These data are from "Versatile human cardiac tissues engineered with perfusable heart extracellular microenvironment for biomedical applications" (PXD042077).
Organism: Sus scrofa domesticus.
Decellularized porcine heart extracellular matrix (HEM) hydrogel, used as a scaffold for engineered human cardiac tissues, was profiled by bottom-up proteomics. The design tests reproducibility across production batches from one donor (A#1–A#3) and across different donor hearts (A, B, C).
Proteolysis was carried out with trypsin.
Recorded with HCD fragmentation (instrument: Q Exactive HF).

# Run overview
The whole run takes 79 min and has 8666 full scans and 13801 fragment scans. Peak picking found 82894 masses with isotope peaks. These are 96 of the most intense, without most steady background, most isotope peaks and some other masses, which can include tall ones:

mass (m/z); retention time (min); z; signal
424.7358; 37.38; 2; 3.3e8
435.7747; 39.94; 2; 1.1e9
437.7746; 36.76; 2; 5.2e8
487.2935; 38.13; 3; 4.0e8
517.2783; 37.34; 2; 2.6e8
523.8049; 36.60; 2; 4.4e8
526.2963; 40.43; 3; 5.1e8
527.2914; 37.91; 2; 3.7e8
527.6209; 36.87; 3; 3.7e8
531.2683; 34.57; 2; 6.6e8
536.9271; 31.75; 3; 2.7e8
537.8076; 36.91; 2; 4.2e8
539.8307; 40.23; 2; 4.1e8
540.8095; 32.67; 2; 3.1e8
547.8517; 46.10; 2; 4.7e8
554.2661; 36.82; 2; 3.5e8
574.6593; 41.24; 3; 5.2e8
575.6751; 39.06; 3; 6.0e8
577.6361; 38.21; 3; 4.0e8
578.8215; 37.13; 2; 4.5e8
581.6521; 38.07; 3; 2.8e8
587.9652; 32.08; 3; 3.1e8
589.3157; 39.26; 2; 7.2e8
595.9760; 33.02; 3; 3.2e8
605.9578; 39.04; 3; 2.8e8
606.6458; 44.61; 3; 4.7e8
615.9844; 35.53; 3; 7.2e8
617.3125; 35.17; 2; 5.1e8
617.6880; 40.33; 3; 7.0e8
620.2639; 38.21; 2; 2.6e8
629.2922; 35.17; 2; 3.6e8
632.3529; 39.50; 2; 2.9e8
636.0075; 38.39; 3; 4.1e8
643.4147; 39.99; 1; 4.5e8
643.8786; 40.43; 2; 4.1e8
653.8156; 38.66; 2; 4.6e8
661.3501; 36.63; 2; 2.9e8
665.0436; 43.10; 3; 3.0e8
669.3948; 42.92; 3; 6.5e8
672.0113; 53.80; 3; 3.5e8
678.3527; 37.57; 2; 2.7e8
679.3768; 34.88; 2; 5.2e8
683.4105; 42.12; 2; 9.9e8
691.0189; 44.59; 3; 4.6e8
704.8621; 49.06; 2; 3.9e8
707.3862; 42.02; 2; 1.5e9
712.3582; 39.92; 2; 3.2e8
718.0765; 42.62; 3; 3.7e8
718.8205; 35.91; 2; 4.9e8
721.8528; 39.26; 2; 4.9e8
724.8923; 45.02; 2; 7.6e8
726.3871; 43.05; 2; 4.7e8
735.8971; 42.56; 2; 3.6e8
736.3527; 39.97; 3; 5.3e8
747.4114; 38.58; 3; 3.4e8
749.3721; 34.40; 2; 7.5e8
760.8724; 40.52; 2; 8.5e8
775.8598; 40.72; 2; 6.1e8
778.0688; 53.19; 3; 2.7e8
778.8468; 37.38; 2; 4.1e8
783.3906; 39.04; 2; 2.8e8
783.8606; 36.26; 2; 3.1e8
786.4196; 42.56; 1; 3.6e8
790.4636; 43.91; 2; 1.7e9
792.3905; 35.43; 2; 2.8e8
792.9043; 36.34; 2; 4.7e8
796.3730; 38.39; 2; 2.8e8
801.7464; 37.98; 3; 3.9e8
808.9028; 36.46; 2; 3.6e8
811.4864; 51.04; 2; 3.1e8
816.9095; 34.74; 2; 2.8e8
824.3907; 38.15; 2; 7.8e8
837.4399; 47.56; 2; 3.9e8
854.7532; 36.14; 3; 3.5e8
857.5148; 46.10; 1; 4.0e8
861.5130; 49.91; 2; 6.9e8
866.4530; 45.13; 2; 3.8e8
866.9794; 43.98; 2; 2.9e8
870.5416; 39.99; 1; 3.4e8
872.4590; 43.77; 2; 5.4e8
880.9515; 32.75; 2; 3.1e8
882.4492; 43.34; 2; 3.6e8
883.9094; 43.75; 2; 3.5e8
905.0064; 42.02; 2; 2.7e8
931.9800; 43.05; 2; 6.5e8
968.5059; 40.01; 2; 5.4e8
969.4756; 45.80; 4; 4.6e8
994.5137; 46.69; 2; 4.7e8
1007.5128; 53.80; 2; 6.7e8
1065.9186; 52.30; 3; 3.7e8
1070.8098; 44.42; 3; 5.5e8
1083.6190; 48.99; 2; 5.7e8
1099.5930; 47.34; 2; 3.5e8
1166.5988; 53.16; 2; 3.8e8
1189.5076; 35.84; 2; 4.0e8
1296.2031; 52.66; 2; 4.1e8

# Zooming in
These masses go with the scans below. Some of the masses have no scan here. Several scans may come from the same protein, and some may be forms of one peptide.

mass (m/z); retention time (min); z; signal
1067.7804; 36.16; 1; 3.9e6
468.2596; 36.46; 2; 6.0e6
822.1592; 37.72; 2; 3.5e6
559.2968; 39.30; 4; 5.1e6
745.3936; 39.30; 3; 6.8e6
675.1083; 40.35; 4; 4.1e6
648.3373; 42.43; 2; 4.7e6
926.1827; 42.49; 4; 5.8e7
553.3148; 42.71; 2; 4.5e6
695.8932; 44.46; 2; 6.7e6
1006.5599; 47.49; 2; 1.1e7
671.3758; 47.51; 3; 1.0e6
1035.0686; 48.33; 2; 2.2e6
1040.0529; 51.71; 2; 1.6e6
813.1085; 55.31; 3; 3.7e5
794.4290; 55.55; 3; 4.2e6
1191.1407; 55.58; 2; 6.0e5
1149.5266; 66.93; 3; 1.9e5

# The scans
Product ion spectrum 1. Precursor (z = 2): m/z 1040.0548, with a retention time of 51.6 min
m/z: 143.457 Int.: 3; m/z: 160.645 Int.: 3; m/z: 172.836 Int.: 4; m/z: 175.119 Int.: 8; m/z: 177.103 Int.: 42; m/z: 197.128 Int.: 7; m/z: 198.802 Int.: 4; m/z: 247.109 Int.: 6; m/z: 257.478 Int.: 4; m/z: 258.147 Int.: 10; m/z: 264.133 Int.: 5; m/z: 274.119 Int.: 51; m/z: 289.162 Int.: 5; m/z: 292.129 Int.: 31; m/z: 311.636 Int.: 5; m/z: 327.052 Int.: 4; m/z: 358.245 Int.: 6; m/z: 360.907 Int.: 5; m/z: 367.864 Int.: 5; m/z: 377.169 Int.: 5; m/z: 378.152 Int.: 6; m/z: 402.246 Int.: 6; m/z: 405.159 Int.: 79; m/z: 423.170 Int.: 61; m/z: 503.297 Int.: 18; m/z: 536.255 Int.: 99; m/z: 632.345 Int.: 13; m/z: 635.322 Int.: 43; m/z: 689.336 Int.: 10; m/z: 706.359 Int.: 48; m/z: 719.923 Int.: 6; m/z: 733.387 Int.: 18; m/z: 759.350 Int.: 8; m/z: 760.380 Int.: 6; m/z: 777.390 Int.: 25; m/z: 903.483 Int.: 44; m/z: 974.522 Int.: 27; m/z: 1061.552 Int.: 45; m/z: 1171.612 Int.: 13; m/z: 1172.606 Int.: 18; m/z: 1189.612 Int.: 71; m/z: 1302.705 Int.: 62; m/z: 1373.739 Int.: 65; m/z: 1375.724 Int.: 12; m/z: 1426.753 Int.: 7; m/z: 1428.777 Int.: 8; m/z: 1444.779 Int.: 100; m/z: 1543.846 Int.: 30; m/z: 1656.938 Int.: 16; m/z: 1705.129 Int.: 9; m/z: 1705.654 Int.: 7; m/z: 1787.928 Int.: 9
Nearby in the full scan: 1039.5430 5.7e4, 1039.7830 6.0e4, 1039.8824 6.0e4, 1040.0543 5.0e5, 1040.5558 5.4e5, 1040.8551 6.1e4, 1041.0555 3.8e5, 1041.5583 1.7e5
Suggested sequence: (cam)-FSMLVAAIQSAGLTETLNR, 75%
Marked peaks:
mz,ion
175.119,y1
289.162,y2
402.246,y3
503.297,y4
632.345,y5
733.387,y6
903.483,y8
974.522,y9
1061.552,y10
1189.612,y11
1302.705,y12
1373.739,y13
1444.779,y14
1543.846,y15
1656.938,y16
292.129,b2
423.170,b3
536.255,b4
635.322,b5
706.359,b6
777.390,b7
1171.612,y11-H2O
1172.606,y11-NH3
1426.753,y14-H2O
274.119,b2-H2O
405.159,b3-H2O
177.103,a1
264.133,a2

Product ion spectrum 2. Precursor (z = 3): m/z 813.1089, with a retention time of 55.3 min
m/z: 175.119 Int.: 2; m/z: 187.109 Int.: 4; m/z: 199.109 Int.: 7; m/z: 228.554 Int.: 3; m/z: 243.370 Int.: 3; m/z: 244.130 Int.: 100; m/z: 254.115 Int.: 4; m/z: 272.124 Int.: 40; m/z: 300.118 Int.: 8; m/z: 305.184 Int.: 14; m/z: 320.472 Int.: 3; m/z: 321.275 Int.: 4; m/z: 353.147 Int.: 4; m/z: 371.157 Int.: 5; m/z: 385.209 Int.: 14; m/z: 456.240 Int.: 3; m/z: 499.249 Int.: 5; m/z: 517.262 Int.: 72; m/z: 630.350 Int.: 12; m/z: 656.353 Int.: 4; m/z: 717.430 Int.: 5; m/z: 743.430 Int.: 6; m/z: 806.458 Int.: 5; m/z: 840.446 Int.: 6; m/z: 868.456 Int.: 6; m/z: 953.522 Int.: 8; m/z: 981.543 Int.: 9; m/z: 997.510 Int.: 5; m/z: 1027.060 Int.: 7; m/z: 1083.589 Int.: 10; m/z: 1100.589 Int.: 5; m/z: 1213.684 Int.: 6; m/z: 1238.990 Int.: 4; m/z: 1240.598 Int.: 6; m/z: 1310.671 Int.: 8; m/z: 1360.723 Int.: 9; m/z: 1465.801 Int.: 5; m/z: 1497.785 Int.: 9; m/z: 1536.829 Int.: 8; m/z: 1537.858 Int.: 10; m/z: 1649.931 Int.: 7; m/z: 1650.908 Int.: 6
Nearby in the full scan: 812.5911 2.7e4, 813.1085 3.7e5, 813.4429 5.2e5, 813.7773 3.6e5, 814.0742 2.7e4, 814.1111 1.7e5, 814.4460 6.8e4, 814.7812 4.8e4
Suggested sequence: (cam)-DVLATNGVIHFIDELLIPDSAK, 70%
Marked peaks:
mz,ion
305.184,y3
517.262,y5
630.350,y6
743.430,y7
1100.589,y10
1213.684,y11
1360.723,y12
1497.785,y13
1027.060,y19^2
1083.589,y20^2
272.124,b2
385.209,b3
456.240,b4
499.249,y5-H2O
254.115,b2-H2O
244.130,a2
300.118,PDS internal
371.157,PDSA internal

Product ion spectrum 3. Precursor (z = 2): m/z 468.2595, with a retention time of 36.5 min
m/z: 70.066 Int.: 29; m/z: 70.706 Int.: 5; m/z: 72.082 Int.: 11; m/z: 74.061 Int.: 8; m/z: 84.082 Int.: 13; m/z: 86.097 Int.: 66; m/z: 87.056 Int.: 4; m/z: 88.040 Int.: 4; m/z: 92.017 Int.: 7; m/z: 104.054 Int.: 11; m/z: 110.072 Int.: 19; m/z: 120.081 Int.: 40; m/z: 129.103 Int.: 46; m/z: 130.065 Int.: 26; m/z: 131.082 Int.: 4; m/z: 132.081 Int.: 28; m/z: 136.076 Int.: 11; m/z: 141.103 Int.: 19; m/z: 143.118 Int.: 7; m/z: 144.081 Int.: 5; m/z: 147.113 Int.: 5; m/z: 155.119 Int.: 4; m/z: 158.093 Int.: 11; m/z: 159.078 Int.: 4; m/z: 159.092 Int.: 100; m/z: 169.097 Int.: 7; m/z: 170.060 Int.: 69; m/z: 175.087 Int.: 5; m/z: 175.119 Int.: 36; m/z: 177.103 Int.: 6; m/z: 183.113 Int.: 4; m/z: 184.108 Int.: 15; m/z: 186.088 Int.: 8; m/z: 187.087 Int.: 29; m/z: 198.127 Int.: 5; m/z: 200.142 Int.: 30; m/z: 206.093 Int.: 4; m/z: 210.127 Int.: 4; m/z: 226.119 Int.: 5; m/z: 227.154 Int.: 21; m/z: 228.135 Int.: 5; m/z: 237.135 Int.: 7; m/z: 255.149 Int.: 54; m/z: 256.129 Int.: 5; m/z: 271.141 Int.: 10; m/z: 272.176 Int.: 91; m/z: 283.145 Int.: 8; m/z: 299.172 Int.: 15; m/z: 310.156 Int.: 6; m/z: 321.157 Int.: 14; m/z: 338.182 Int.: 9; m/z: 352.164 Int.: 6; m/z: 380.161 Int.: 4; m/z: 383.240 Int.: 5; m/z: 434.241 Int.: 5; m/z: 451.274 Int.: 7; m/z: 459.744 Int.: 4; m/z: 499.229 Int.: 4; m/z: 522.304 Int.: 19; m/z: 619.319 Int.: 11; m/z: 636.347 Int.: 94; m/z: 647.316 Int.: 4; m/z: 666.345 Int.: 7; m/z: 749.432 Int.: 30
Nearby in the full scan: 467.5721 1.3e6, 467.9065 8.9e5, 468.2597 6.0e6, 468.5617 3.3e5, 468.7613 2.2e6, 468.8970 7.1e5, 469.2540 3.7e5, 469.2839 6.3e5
Suggested sequence: WINALYR, 99%
Marked peaks:
mz,ion
175.119,y1
338.182,y2
522.304,y4
636.347,y5
749.432,y6
158.093,y1-NH3
321.157,y2-NH3
434.241,y3-NH3
619.319,y5-NH3
272.176,a2
459.744,precursor-NH3^2
186.088,NA internal
228.135,IN internal
299.172,INA internal
86.097,L/I immonium
87.056,N immonium
136.076,Y immonium
159.092,W immonium

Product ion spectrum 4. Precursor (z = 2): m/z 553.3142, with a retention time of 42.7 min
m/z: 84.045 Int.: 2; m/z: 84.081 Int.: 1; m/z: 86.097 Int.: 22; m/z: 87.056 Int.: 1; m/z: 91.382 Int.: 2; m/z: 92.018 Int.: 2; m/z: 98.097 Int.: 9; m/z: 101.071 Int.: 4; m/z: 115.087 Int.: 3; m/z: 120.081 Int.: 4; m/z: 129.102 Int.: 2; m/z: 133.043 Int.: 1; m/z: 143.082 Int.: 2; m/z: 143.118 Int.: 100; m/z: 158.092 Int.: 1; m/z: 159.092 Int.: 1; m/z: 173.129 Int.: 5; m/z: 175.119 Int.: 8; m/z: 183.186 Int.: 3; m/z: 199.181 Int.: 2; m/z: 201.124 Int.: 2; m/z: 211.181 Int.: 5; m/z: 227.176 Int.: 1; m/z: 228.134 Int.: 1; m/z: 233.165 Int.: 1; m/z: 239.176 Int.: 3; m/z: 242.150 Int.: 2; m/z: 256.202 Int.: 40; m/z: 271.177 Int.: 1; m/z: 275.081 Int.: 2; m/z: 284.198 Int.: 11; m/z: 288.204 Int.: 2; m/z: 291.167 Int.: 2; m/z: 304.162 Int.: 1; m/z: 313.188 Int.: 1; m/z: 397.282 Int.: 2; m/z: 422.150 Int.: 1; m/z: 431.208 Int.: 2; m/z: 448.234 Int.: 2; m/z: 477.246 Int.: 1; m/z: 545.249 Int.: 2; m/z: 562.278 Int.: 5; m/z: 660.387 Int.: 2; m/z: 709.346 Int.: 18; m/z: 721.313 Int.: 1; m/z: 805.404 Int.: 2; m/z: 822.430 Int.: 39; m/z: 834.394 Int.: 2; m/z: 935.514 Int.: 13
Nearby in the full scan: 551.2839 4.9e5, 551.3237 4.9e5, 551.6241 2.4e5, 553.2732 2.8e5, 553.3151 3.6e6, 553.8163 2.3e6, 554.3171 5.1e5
Suggested sequence: (cam)-ILLFNC(cam)LR, 90%
Marked peaks:
mz,ion
175.119,y1
288.204,y2
448.234,y3
562.278,y4
709.346,y5
822.430,y6
935.514,y7
284.198,b2
397.282,b3
158.092,y1-NH3
271.177,y2-NH3
431.208,y3-NH3
545.249,y4-NH3
805.404,y6-NH3
143.118,a1
256.202,a2
199.181,LL-CO internal
227.176,LL internal
275.081,NC(cam) internal
422.150,FNC(cam) internal
86.097,L/I immonium
87.056,N immonium
120.081,F immonium
133.043,C(cam) immonium

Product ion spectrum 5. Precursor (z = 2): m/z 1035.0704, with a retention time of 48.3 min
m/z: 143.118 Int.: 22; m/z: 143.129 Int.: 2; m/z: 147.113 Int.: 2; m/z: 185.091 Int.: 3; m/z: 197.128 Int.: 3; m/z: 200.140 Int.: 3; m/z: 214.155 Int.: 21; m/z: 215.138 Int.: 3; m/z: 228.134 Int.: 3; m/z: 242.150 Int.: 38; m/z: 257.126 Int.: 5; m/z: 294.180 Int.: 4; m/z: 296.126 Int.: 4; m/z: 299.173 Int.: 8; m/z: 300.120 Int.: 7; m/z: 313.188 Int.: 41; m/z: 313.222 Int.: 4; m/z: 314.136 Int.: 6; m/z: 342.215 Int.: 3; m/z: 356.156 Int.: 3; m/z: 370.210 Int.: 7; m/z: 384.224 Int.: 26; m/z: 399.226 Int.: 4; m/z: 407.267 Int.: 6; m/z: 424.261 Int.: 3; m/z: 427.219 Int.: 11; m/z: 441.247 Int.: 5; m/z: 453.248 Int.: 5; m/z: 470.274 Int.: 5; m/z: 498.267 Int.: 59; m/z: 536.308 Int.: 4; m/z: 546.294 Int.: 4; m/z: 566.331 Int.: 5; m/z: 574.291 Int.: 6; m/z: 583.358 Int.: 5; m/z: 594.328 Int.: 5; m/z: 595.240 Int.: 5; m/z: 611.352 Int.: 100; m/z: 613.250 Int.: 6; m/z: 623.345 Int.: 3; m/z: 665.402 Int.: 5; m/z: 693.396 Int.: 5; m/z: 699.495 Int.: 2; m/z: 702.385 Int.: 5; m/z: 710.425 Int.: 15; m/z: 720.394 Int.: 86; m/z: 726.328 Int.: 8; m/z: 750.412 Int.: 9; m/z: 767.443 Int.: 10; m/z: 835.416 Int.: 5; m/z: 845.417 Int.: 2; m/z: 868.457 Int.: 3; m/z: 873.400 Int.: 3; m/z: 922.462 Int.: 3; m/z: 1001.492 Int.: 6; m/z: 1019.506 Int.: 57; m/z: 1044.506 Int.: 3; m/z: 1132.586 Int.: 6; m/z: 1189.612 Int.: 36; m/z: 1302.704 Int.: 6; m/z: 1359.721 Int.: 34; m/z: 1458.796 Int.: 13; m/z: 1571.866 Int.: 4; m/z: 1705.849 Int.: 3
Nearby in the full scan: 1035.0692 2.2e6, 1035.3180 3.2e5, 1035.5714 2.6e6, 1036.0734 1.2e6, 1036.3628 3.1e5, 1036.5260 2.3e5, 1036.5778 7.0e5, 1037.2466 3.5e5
Suggested sequence: (cam)-IAAANLVGIGLPSDPSELFK, 75%
Marked peaks:
mz,ion
147.113,y1
294.180,y2
407.267,y3
536.308,y4
623.345,y5
720.394,y6
835.416,y7
922.462,y8
1019.506,y9
1132.586,y10
1189.612,y11
1302.704,y12
1359.721,y13
1458.796,y14
1571.866,y15
242.150,b2
313.188,b3
384.224,b4
498.267,b5
611.352,b6
710.425,b7
767.443,b8
702.385,y6-H2O
1001.492,y9-H2O
594.328,b6-NH3
693.396,b7-NH3
750.412,b8-NH3
143.118,a1
214.155,a2
470.274,a5
583.358,a6
185.091,PS internal
200.140,NL-CO internal
228.134,NL internal
257.126,AAN internal
296.126,PSE-H2O internal
299.173,ANL internal
300.120,PSD internal
314.136,PSE internal
370.210,AANL internal
427.219,PSEL internal
574.291,PSELF internal
613.250,PSDPSE internal

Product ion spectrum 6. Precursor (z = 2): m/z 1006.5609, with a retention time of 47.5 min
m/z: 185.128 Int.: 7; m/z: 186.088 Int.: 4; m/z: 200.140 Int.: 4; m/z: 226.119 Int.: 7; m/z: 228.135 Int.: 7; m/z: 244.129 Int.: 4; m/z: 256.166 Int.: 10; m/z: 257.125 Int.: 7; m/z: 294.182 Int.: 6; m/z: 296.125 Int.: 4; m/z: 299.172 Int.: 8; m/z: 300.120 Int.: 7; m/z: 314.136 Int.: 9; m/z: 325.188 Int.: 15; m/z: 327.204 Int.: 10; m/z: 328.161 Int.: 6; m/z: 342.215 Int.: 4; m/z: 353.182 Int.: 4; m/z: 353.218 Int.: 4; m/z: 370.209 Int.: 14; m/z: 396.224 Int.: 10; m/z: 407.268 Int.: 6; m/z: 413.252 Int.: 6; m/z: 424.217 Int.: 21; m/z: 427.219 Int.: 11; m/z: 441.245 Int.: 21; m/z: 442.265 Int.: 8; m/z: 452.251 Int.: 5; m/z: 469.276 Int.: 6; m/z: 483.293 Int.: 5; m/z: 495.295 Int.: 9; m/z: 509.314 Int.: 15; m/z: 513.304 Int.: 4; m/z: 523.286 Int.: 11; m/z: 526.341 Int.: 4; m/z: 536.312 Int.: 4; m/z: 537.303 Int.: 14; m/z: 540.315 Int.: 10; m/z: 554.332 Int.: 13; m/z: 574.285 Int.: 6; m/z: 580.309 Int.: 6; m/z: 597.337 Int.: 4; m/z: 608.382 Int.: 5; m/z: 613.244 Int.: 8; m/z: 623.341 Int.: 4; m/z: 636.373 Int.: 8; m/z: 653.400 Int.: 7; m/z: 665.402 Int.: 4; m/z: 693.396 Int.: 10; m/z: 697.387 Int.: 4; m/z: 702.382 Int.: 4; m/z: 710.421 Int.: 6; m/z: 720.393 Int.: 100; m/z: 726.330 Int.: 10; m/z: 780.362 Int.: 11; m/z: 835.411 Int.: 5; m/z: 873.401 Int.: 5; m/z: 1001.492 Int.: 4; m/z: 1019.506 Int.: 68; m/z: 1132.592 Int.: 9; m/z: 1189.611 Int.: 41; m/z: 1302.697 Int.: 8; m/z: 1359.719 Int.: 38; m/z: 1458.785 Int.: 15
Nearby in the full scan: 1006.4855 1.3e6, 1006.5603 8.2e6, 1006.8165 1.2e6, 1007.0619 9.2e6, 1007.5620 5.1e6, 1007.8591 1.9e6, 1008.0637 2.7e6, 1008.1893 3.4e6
Suggested sequence: IAAANLVGIGLPSDPSELFK, 99%
Marked peaks:
mz,ion
294.182,y2
407.268,y3
536.312,y4
623.341,y5
720.393,y6
1019.506,y9
1132.592,y10
1189.611,y11
1302.697,y12
1359.719,y13
1458.785,y14
185.128,b2
256.166,b3
327.204,b4
441.245,b5
554.332,b6
653.400,b7
710.421,b8
702.382,y6-H2O
1001.492,y9-H2O
424.217,b5-NH3
537.303,b6-NH3
636.373,b7-NH3
693.396,b8-NH3
413.252,a5
186.088,AN internal
200.140,NL-CO internal
228.135,NL internal
257.125,AAN internal
296.125,PSE-H2O internal
299.172,ANL internal
300.120,PSD internal
314.136,PSE internal
328.161,AAAN internal
370.209,AANL internal
427.219,PSEL internal
574.285,PSELF internal
613.244,PSDPSE internal

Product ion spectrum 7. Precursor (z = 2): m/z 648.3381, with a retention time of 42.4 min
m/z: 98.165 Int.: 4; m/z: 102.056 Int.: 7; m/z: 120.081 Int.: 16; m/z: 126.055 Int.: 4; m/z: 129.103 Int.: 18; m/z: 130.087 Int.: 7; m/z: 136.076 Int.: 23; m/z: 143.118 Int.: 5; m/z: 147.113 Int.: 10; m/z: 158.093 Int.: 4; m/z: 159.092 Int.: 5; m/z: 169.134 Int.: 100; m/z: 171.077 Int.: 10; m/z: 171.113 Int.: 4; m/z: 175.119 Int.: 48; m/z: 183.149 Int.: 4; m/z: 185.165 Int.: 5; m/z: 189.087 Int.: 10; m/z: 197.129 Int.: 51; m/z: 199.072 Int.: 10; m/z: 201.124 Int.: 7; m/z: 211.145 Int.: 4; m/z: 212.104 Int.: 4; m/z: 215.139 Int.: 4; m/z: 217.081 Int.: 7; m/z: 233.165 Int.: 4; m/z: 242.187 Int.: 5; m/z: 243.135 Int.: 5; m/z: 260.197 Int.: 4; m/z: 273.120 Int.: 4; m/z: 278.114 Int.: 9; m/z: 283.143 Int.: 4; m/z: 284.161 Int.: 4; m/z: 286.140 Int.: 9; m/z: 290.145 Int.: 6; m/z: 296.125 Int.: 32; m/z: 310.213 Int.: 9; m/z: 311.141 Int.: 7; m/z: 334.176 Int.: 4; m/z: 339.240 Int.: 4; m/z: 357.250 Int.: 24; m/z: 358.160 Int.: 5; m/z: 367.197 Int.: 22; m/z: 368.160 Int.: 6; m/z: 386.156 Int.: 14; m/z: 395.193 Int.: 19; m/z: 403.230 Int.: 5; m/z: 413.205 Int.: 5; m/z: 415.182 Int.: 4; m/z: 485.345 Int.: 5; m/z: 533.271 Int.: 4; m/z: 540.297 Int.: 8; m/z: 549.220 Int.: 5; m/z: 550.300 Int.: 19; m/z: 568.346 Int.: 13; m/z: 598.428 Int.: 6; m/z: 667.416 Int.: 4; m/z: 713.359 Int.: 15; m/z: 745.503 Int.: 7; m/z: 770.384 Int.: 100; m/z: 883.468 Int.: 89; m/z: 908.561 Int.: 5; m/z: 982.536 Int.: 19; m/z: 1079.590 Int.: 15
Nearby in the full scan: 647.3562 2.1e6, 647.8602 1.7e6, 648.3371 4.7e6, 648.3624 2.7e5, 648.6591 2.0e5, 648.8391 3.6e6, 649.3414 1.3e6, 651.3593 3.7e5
Suggested sequence: ESPVLGYFIDR, 99%
Marked peaks:
mz,ion
175.119,y1
290.145,y2
403.230,y3
550.300,y4
713.359,y5
770.384,y6
883.468,y7
982.536,y8
1079.590,y9
540.297,y9^2
217.081,b2
413.205,b4
158.093,y1-NH3
273.120,y2-NH3
533.271,y4-NH3
199.072,b2-H2O
296.125,b3-H2O
395.193,b4-H2O
102.056,a1
189.087,a2
286.140,a3
143.118,LG-CO internal
169.134,PV-CO internal
171.113,LG internal
197.129,PV internal
283.143,YF-CO internal
284.161,SPV internal
310.213,PVL internal
311.141,YF internal
334.176,LGY internal
368.160,GYF internal
120.081,F immonium
136.076,Y immonium
Further peaks fit a co-eluting peptide: DGLEVIVPNPIK/2 at m/z 647.38, with y1 147.113, y2 260.197, y3 357.250, b4 415.182, y5 568.346, y6 667.416

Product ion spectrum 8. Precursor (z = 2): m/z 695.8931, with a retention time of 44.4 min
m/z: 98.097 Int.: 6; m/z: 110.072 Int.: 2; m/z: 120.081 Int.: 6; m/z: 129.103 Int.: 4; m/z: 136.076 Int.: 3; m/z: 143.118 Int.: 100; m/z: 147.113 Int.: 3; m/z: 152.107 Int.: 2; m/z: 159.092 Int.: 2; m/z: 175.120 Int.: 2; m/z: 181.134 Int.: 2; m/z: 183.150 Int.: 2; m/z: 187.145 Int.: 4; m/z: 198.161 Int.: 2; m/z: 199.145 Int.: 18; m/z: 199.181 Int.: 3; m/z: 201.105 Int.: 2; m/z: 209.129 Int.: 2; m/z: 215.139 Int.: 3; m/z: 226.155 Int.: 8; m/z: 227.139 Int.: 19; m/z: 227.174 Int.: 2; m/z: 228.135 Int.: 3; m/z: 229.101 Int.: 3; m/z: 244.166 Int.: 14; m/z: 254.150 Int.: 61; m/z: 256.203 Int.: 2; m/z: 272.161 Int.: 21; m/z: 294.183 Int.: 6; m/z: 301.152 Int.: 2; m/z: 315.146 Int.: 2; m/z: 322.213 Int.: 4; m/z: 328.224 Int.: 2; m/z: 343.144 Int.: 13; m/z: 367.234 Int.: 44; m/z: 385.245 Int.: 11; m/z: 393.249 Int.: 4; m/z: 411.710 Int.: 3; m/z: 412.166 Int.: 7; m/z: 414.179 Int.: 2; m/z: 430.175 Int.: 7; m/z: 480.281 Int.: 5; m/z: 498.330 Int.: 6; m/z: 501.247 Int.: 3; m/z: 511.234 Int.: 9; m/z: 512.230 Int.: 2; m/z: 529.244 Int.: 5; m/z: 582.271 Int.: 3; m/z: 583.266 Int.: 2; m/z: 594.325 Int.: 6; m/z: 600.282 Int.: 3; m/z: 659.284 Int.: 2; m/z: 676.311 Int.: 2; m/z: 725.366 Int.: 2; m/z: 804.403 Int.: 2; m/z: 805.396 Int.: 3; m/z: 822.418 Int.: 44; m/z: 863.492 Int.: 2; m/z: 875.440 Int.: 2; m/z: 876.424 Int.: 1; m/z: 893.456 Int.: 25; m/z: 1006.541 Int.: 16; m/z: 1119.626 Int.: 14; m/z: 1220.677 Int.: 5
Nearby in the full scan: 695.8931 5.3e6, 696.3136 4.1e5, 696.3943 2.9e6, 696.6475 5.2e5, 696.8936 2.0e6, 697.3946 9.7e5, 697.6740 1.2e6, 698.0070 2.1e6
Suggested sequence: (cam)-LTLLAPMNSVFK, 85%
Marked peaks:
mz,ion
147.113,y1
294.183,y2
393.249,y3
480.281,y4
594.325,y5
725.366,y6
822.418,y7
411.710,y7^2
893.456,y8
1006.541,y9
1119.626,y10
1220.677,y11
272.161,b2
385.245,b3
498.330,b4
129.103,y1-H2O
804.403,y7-H2O
805.396,y7-NH3
875.440,y8-H2O
876.424,y8-NH3
254.150,b2-H2O
367.234,b3-H2O
143.118,a1
244.166,a2
187.145,TL-CO internal
199.181,LL-CO internal
201.105,PM-CO internal
215.139,TL internal
227.174,LL internal
229.101,PM internal
301.152,NSV internal
328.224,TLL internal
343.144,PMN internal
414.179,APMN internal
430.175,PMNS internal
529.244,PMNSV internal
676.311,PMNSVF internal
120.081,F immonium

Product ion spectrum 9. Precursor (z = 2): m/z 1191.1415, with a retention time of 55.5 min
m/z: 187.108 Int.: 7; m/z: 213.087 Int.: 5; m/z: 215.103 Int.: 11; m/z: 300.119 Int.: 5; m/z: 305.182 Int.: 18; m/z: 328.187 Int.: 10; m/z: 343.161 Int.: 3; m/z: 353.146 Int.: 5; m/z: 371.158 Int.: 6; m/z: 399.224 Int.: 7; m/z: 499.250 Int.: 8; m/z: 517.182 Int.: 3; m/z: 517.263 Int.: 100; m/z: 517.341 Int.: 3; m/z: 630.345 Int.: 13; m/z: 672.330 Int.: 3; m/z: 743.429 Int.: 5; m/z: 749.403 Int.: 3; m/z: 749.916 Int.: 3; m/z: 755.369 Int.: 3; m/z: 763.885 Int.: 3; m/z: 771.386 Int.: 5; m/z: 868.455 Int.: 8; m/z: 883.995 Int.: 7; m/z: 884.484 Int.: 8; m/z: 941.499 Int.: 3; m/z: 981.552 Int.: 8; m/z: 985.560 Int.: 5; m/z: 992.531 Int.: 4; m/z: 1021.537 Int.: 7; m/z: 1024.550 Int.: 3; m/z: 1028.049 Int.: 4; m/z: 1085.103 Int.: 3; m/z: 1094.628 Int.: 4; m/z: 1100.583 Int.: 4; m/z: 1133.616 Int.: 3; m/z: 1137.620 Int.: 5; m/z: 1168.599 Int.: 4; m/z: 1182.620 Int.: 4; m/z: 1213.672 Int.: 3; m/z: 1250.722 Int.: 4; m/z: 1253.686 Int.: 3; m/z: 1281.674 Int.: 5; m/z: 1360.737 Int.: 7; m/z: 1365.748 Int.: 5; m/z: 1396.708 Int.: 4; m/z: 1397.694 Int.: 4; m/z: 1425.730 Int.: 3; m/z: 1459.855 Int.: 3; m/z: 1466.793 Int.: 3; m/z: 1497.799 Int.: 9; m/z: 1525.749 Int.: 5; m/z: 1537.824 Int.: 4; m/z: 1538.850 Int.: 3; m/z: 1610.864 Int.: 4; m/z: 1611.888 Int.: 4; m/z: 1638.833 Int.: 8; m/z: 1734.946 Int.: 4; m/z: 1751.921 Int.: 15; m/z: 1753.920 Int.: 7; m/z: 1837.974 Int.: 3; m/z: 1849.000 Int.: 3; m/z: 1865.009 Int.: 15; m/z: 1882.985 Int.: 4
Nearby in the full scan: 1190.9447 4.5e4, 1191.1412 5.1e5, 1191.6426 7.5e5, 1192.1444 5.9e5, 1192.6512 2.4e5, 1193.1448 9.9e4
Suggested sequence: DVLATN(deam)GVIHFIDELLIPDSAK, 98%
Marked peaks:
mz,ion
305.182,y3
517.263,y5
630.345,y6
743.429,y7
985.560,y9
1100.583,y10
1213.672,y11
1360.737,y12
1497.799,y13
749.403,y13^2
1610.864,y14
883.995,y16^2
941.499,y17^2
1133.616,y21^2
215.103,b2
328.187,b3
399.224,b4
672.330,b7
771.386,b8
884.484,b9
1021.537,b10
1168.599,b11
1281.674,b12
1396.708,b13
1525.749,b14
1638.833,b15
1751.921,b16
1865.009,b17
499.250,y5-H2O
187.108,a2
1253.686,a12
1182.620,precursor-NH3^2
213.087,PD internal
300.119,PDS internal
371.158,PDSA internal

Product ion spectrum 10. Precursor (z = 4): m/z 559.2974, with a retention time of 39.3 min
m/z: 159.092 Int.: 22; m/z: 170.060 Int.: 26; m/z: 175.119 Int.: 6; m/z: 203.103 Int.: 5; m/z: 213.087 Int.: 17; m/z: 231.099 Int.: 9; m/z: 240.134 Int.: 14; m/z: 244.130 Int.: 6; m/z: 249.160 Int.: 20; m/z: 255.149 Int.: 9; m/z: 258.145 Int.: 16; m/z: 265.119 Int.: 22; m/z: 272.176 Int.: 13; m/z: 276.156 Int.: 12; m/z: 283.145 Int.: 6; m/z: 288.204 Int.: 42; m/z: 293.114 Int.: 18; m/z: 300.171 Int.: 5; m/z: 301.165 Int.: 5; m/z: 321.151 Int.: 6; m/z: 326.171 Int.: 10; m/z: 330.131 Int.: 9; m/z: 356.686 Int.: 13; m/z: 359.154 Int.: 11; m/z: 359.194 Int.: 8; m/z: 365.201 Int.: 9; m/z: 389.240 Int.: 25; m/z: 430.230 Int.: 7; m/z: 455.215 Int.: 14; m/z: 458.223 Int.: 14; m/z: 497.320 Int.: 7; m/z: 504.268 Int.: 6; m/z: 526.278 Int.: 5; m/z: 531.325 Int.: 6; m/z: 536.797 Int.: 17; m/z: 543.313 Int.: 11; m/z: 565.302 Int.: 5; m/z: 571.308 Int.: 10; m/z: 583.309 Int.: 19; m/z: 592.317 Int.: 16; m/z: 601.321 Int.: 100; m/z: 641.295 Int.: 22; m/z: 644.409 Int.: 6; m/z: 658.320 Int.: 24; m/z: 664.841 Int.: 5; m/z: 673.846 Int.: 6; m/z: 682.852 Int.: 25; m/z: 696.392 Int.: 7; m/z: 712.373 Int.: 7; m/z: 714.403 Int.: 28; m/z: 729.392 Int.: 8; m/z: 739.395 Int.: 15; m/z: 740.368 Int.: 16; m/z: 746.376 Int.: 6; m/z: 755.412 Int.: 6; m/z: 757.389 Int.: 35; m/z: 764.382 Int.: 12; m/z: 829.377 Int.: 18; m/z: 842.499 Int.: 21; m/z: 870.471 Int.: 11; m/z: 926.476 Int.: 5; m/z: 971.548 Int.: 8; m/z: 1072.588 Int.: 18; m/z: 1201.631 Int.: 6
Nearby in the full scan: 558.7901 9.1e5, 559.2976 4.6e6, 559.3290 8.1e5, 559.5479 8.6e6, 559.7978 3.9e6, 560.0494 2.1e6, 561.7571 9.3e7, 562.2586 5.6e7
Suggested sequence: WLKDDVLYETEKLPDLEK, 99%
Marked peaks:
mz,ion
276.156,y2
389.240,y3
504.268,y4
601.321,y5
301.165,y5^2
714.403,y6
842.499,y7
971.548,y8
1072.588,y9
536.797,y9^2
1201.631,y10
682.852,y11^2
739.395,y12^2
300.171,b2
658.320,b5
757.389,b6
870.471,b7
258.145,y2-H2O
583.309,y5-H2O
696.392,y6-H2O
592.317,y10-H2O^2
673.846,y11-H2O^2
641.295,b5-NH3
321.151,b5-NH3^2
740.368,b6-NH3
272.176,a2
729.392,a6
203.103,ET-CO internal
213.087,PD internal
231.099,ET internal
244.130,KD internal
265.119,YE-CO internal
293.114,YE internal
326.171,LPD internal
330.131,DDV internal
359.154,KDD internal
359.194,TEK internal
455.215,PDLE internal
458.223,KDDV internal
159.092,W immonium

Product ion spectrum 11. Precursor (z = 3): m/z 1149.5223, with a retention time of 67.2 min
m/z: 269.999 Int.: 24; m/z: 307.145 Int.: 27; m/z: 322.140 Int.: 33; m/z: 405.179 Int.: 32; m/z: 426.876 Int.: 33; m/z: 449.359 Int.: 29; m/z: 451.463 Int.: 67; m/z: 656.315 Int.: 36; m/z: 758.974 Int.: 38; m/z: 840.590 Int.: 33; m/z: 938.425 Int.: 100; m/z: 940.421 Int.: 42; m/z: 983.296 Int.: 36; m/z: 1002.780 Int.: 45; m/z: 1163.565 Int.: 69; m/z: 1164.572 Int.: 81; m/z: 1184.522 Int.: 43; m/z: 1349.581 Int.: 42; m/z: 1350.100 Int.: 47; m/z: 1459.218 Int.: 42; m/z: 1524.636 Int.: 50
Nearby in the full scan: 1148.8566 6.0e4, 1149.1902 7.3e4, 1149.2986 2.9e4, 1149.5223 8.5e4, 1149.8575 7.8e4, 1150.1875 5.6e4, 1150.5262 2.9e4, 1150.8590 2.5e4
Suggested sequence: unassigned

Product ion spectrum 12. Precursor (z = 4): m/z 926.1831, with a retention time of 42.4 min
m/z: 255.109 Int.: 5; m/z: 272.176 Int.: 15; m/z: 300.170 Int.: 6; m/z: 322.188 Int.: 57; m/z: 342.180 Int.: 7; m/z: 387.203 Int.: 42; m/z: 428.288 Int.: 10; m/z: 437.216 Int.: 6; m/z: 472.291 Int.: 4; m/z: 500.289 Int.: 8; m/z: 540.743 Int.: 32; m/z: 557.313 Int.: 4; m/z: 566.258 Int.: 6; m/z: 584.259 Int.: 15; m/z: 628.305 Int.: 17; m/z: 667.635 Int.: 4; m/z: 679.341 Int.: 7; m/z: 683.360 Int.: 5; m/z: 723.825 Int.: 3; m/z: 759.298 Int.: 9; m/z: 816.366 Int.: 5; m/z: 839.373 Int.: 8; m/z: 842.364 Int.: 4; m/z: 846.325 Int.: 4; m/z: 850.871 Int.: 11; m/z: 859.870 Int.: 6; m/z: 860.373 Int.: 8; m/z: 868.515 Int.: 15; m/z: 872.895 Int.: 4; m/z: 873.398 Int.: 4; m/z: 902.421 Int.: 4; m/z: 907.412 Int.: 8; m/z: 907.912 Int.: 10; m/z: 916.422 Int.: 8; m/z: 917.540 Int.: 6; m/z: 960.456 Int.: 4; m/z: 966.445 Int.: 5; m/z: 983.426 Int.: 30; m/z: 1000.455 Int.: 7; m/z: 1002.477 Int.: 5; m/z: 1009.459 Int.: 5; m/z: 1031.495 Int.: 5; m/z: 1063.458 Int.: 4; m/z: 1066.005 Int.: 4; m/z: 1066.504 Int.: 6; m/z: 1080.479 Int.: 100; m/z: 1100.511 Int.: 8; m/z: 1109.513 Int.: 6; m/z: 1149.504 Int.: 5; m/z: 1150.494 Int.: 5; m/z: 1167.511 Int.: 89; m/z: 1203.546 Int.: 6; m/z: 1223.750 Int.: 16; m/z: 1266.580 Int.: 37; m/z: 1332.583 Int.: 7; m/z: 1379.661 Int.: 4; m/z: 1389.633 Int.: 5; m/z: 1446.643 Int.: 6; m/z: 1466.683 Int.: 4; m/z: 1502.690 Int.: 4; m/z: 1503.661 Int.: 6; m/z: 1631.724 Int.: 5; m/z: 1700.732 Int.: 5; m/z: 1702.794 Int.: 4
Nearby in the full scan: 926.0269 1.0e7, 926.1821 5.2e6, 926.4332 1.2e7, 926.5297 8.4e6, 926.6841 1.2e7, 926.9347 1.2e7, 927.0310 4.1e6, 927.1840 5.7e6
Suggested sequence: no peptide assigned

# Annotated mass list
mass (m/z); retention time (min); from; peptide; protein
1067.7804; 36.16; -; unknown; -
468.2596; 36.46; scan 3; WINALYR; CD55
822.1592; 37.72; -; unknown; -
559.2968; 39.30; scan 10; WLKDDVLYETEKLPDLEK; MYOM2
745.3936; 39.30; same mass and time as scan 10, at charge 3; WLKDDVLYETEKLPDLEK; MYOM2
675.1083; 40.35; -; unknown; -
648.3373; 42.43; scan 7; ESPVLGYFIDR; MYOM2
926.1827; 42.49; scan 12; unknown; -
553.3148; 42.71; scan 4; (cam)-ILLFNC(cam)LR; CD55
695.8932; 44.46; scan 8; (cam)-LTLLAPMNSVFK; TGFBI
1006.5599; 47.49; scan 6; IAAANLVGIGLPSDPSELFK; MYOM2
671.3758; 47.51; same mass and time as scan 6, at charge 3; IAAANLVGIGLPSDPSELFK; MYOM2
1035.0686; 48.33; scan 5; (cam)-IAAANLVGIGLPSDPSELFK (uncertain); MYOM2, if the peptide is right
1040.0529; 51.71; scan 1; (cam)-FSMLVAAIQSAGLTETLNR (uncertain); TGFBI, if the peptide is right
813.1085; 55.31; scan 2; (cam)-DVLATNGVIHFIDELLIPDSAK (uncertain); TGFBI, if the peptide is right
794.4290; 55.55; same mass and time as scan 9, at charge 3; DVLATN(deam)GVIHFIDELLIPDSAK; TGFBI
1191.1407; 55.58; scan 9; DVLATN(deam)GVIHFIDELLIPDSAK; TGFBI
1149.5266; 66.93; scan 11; unknown; -

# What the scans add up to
- Scans 3 and 4: 2 peptides of Sushi domain-containing protein (CD55, A0A8D1VVP0). These scans cover residues 703-710 and 725-731 of its 746 residues.
- Scans 6, 7 and 10: 3 peptides of Myomesin 2 (MYOM2, A0A8D1E6J6). These scans cover residues 433-443, 807-826 and 1185-1202 of its 1484 residues. Scan 5 may belong here too.
- Scans 8 and 9: 2 peptides of Transforming growth factor-beta-induced protein ig-h3 (TGFBI, O11780). These scans cover residues 356-377 and 410-421 of its 683 residues. Scans 1 and 2 may belong here too.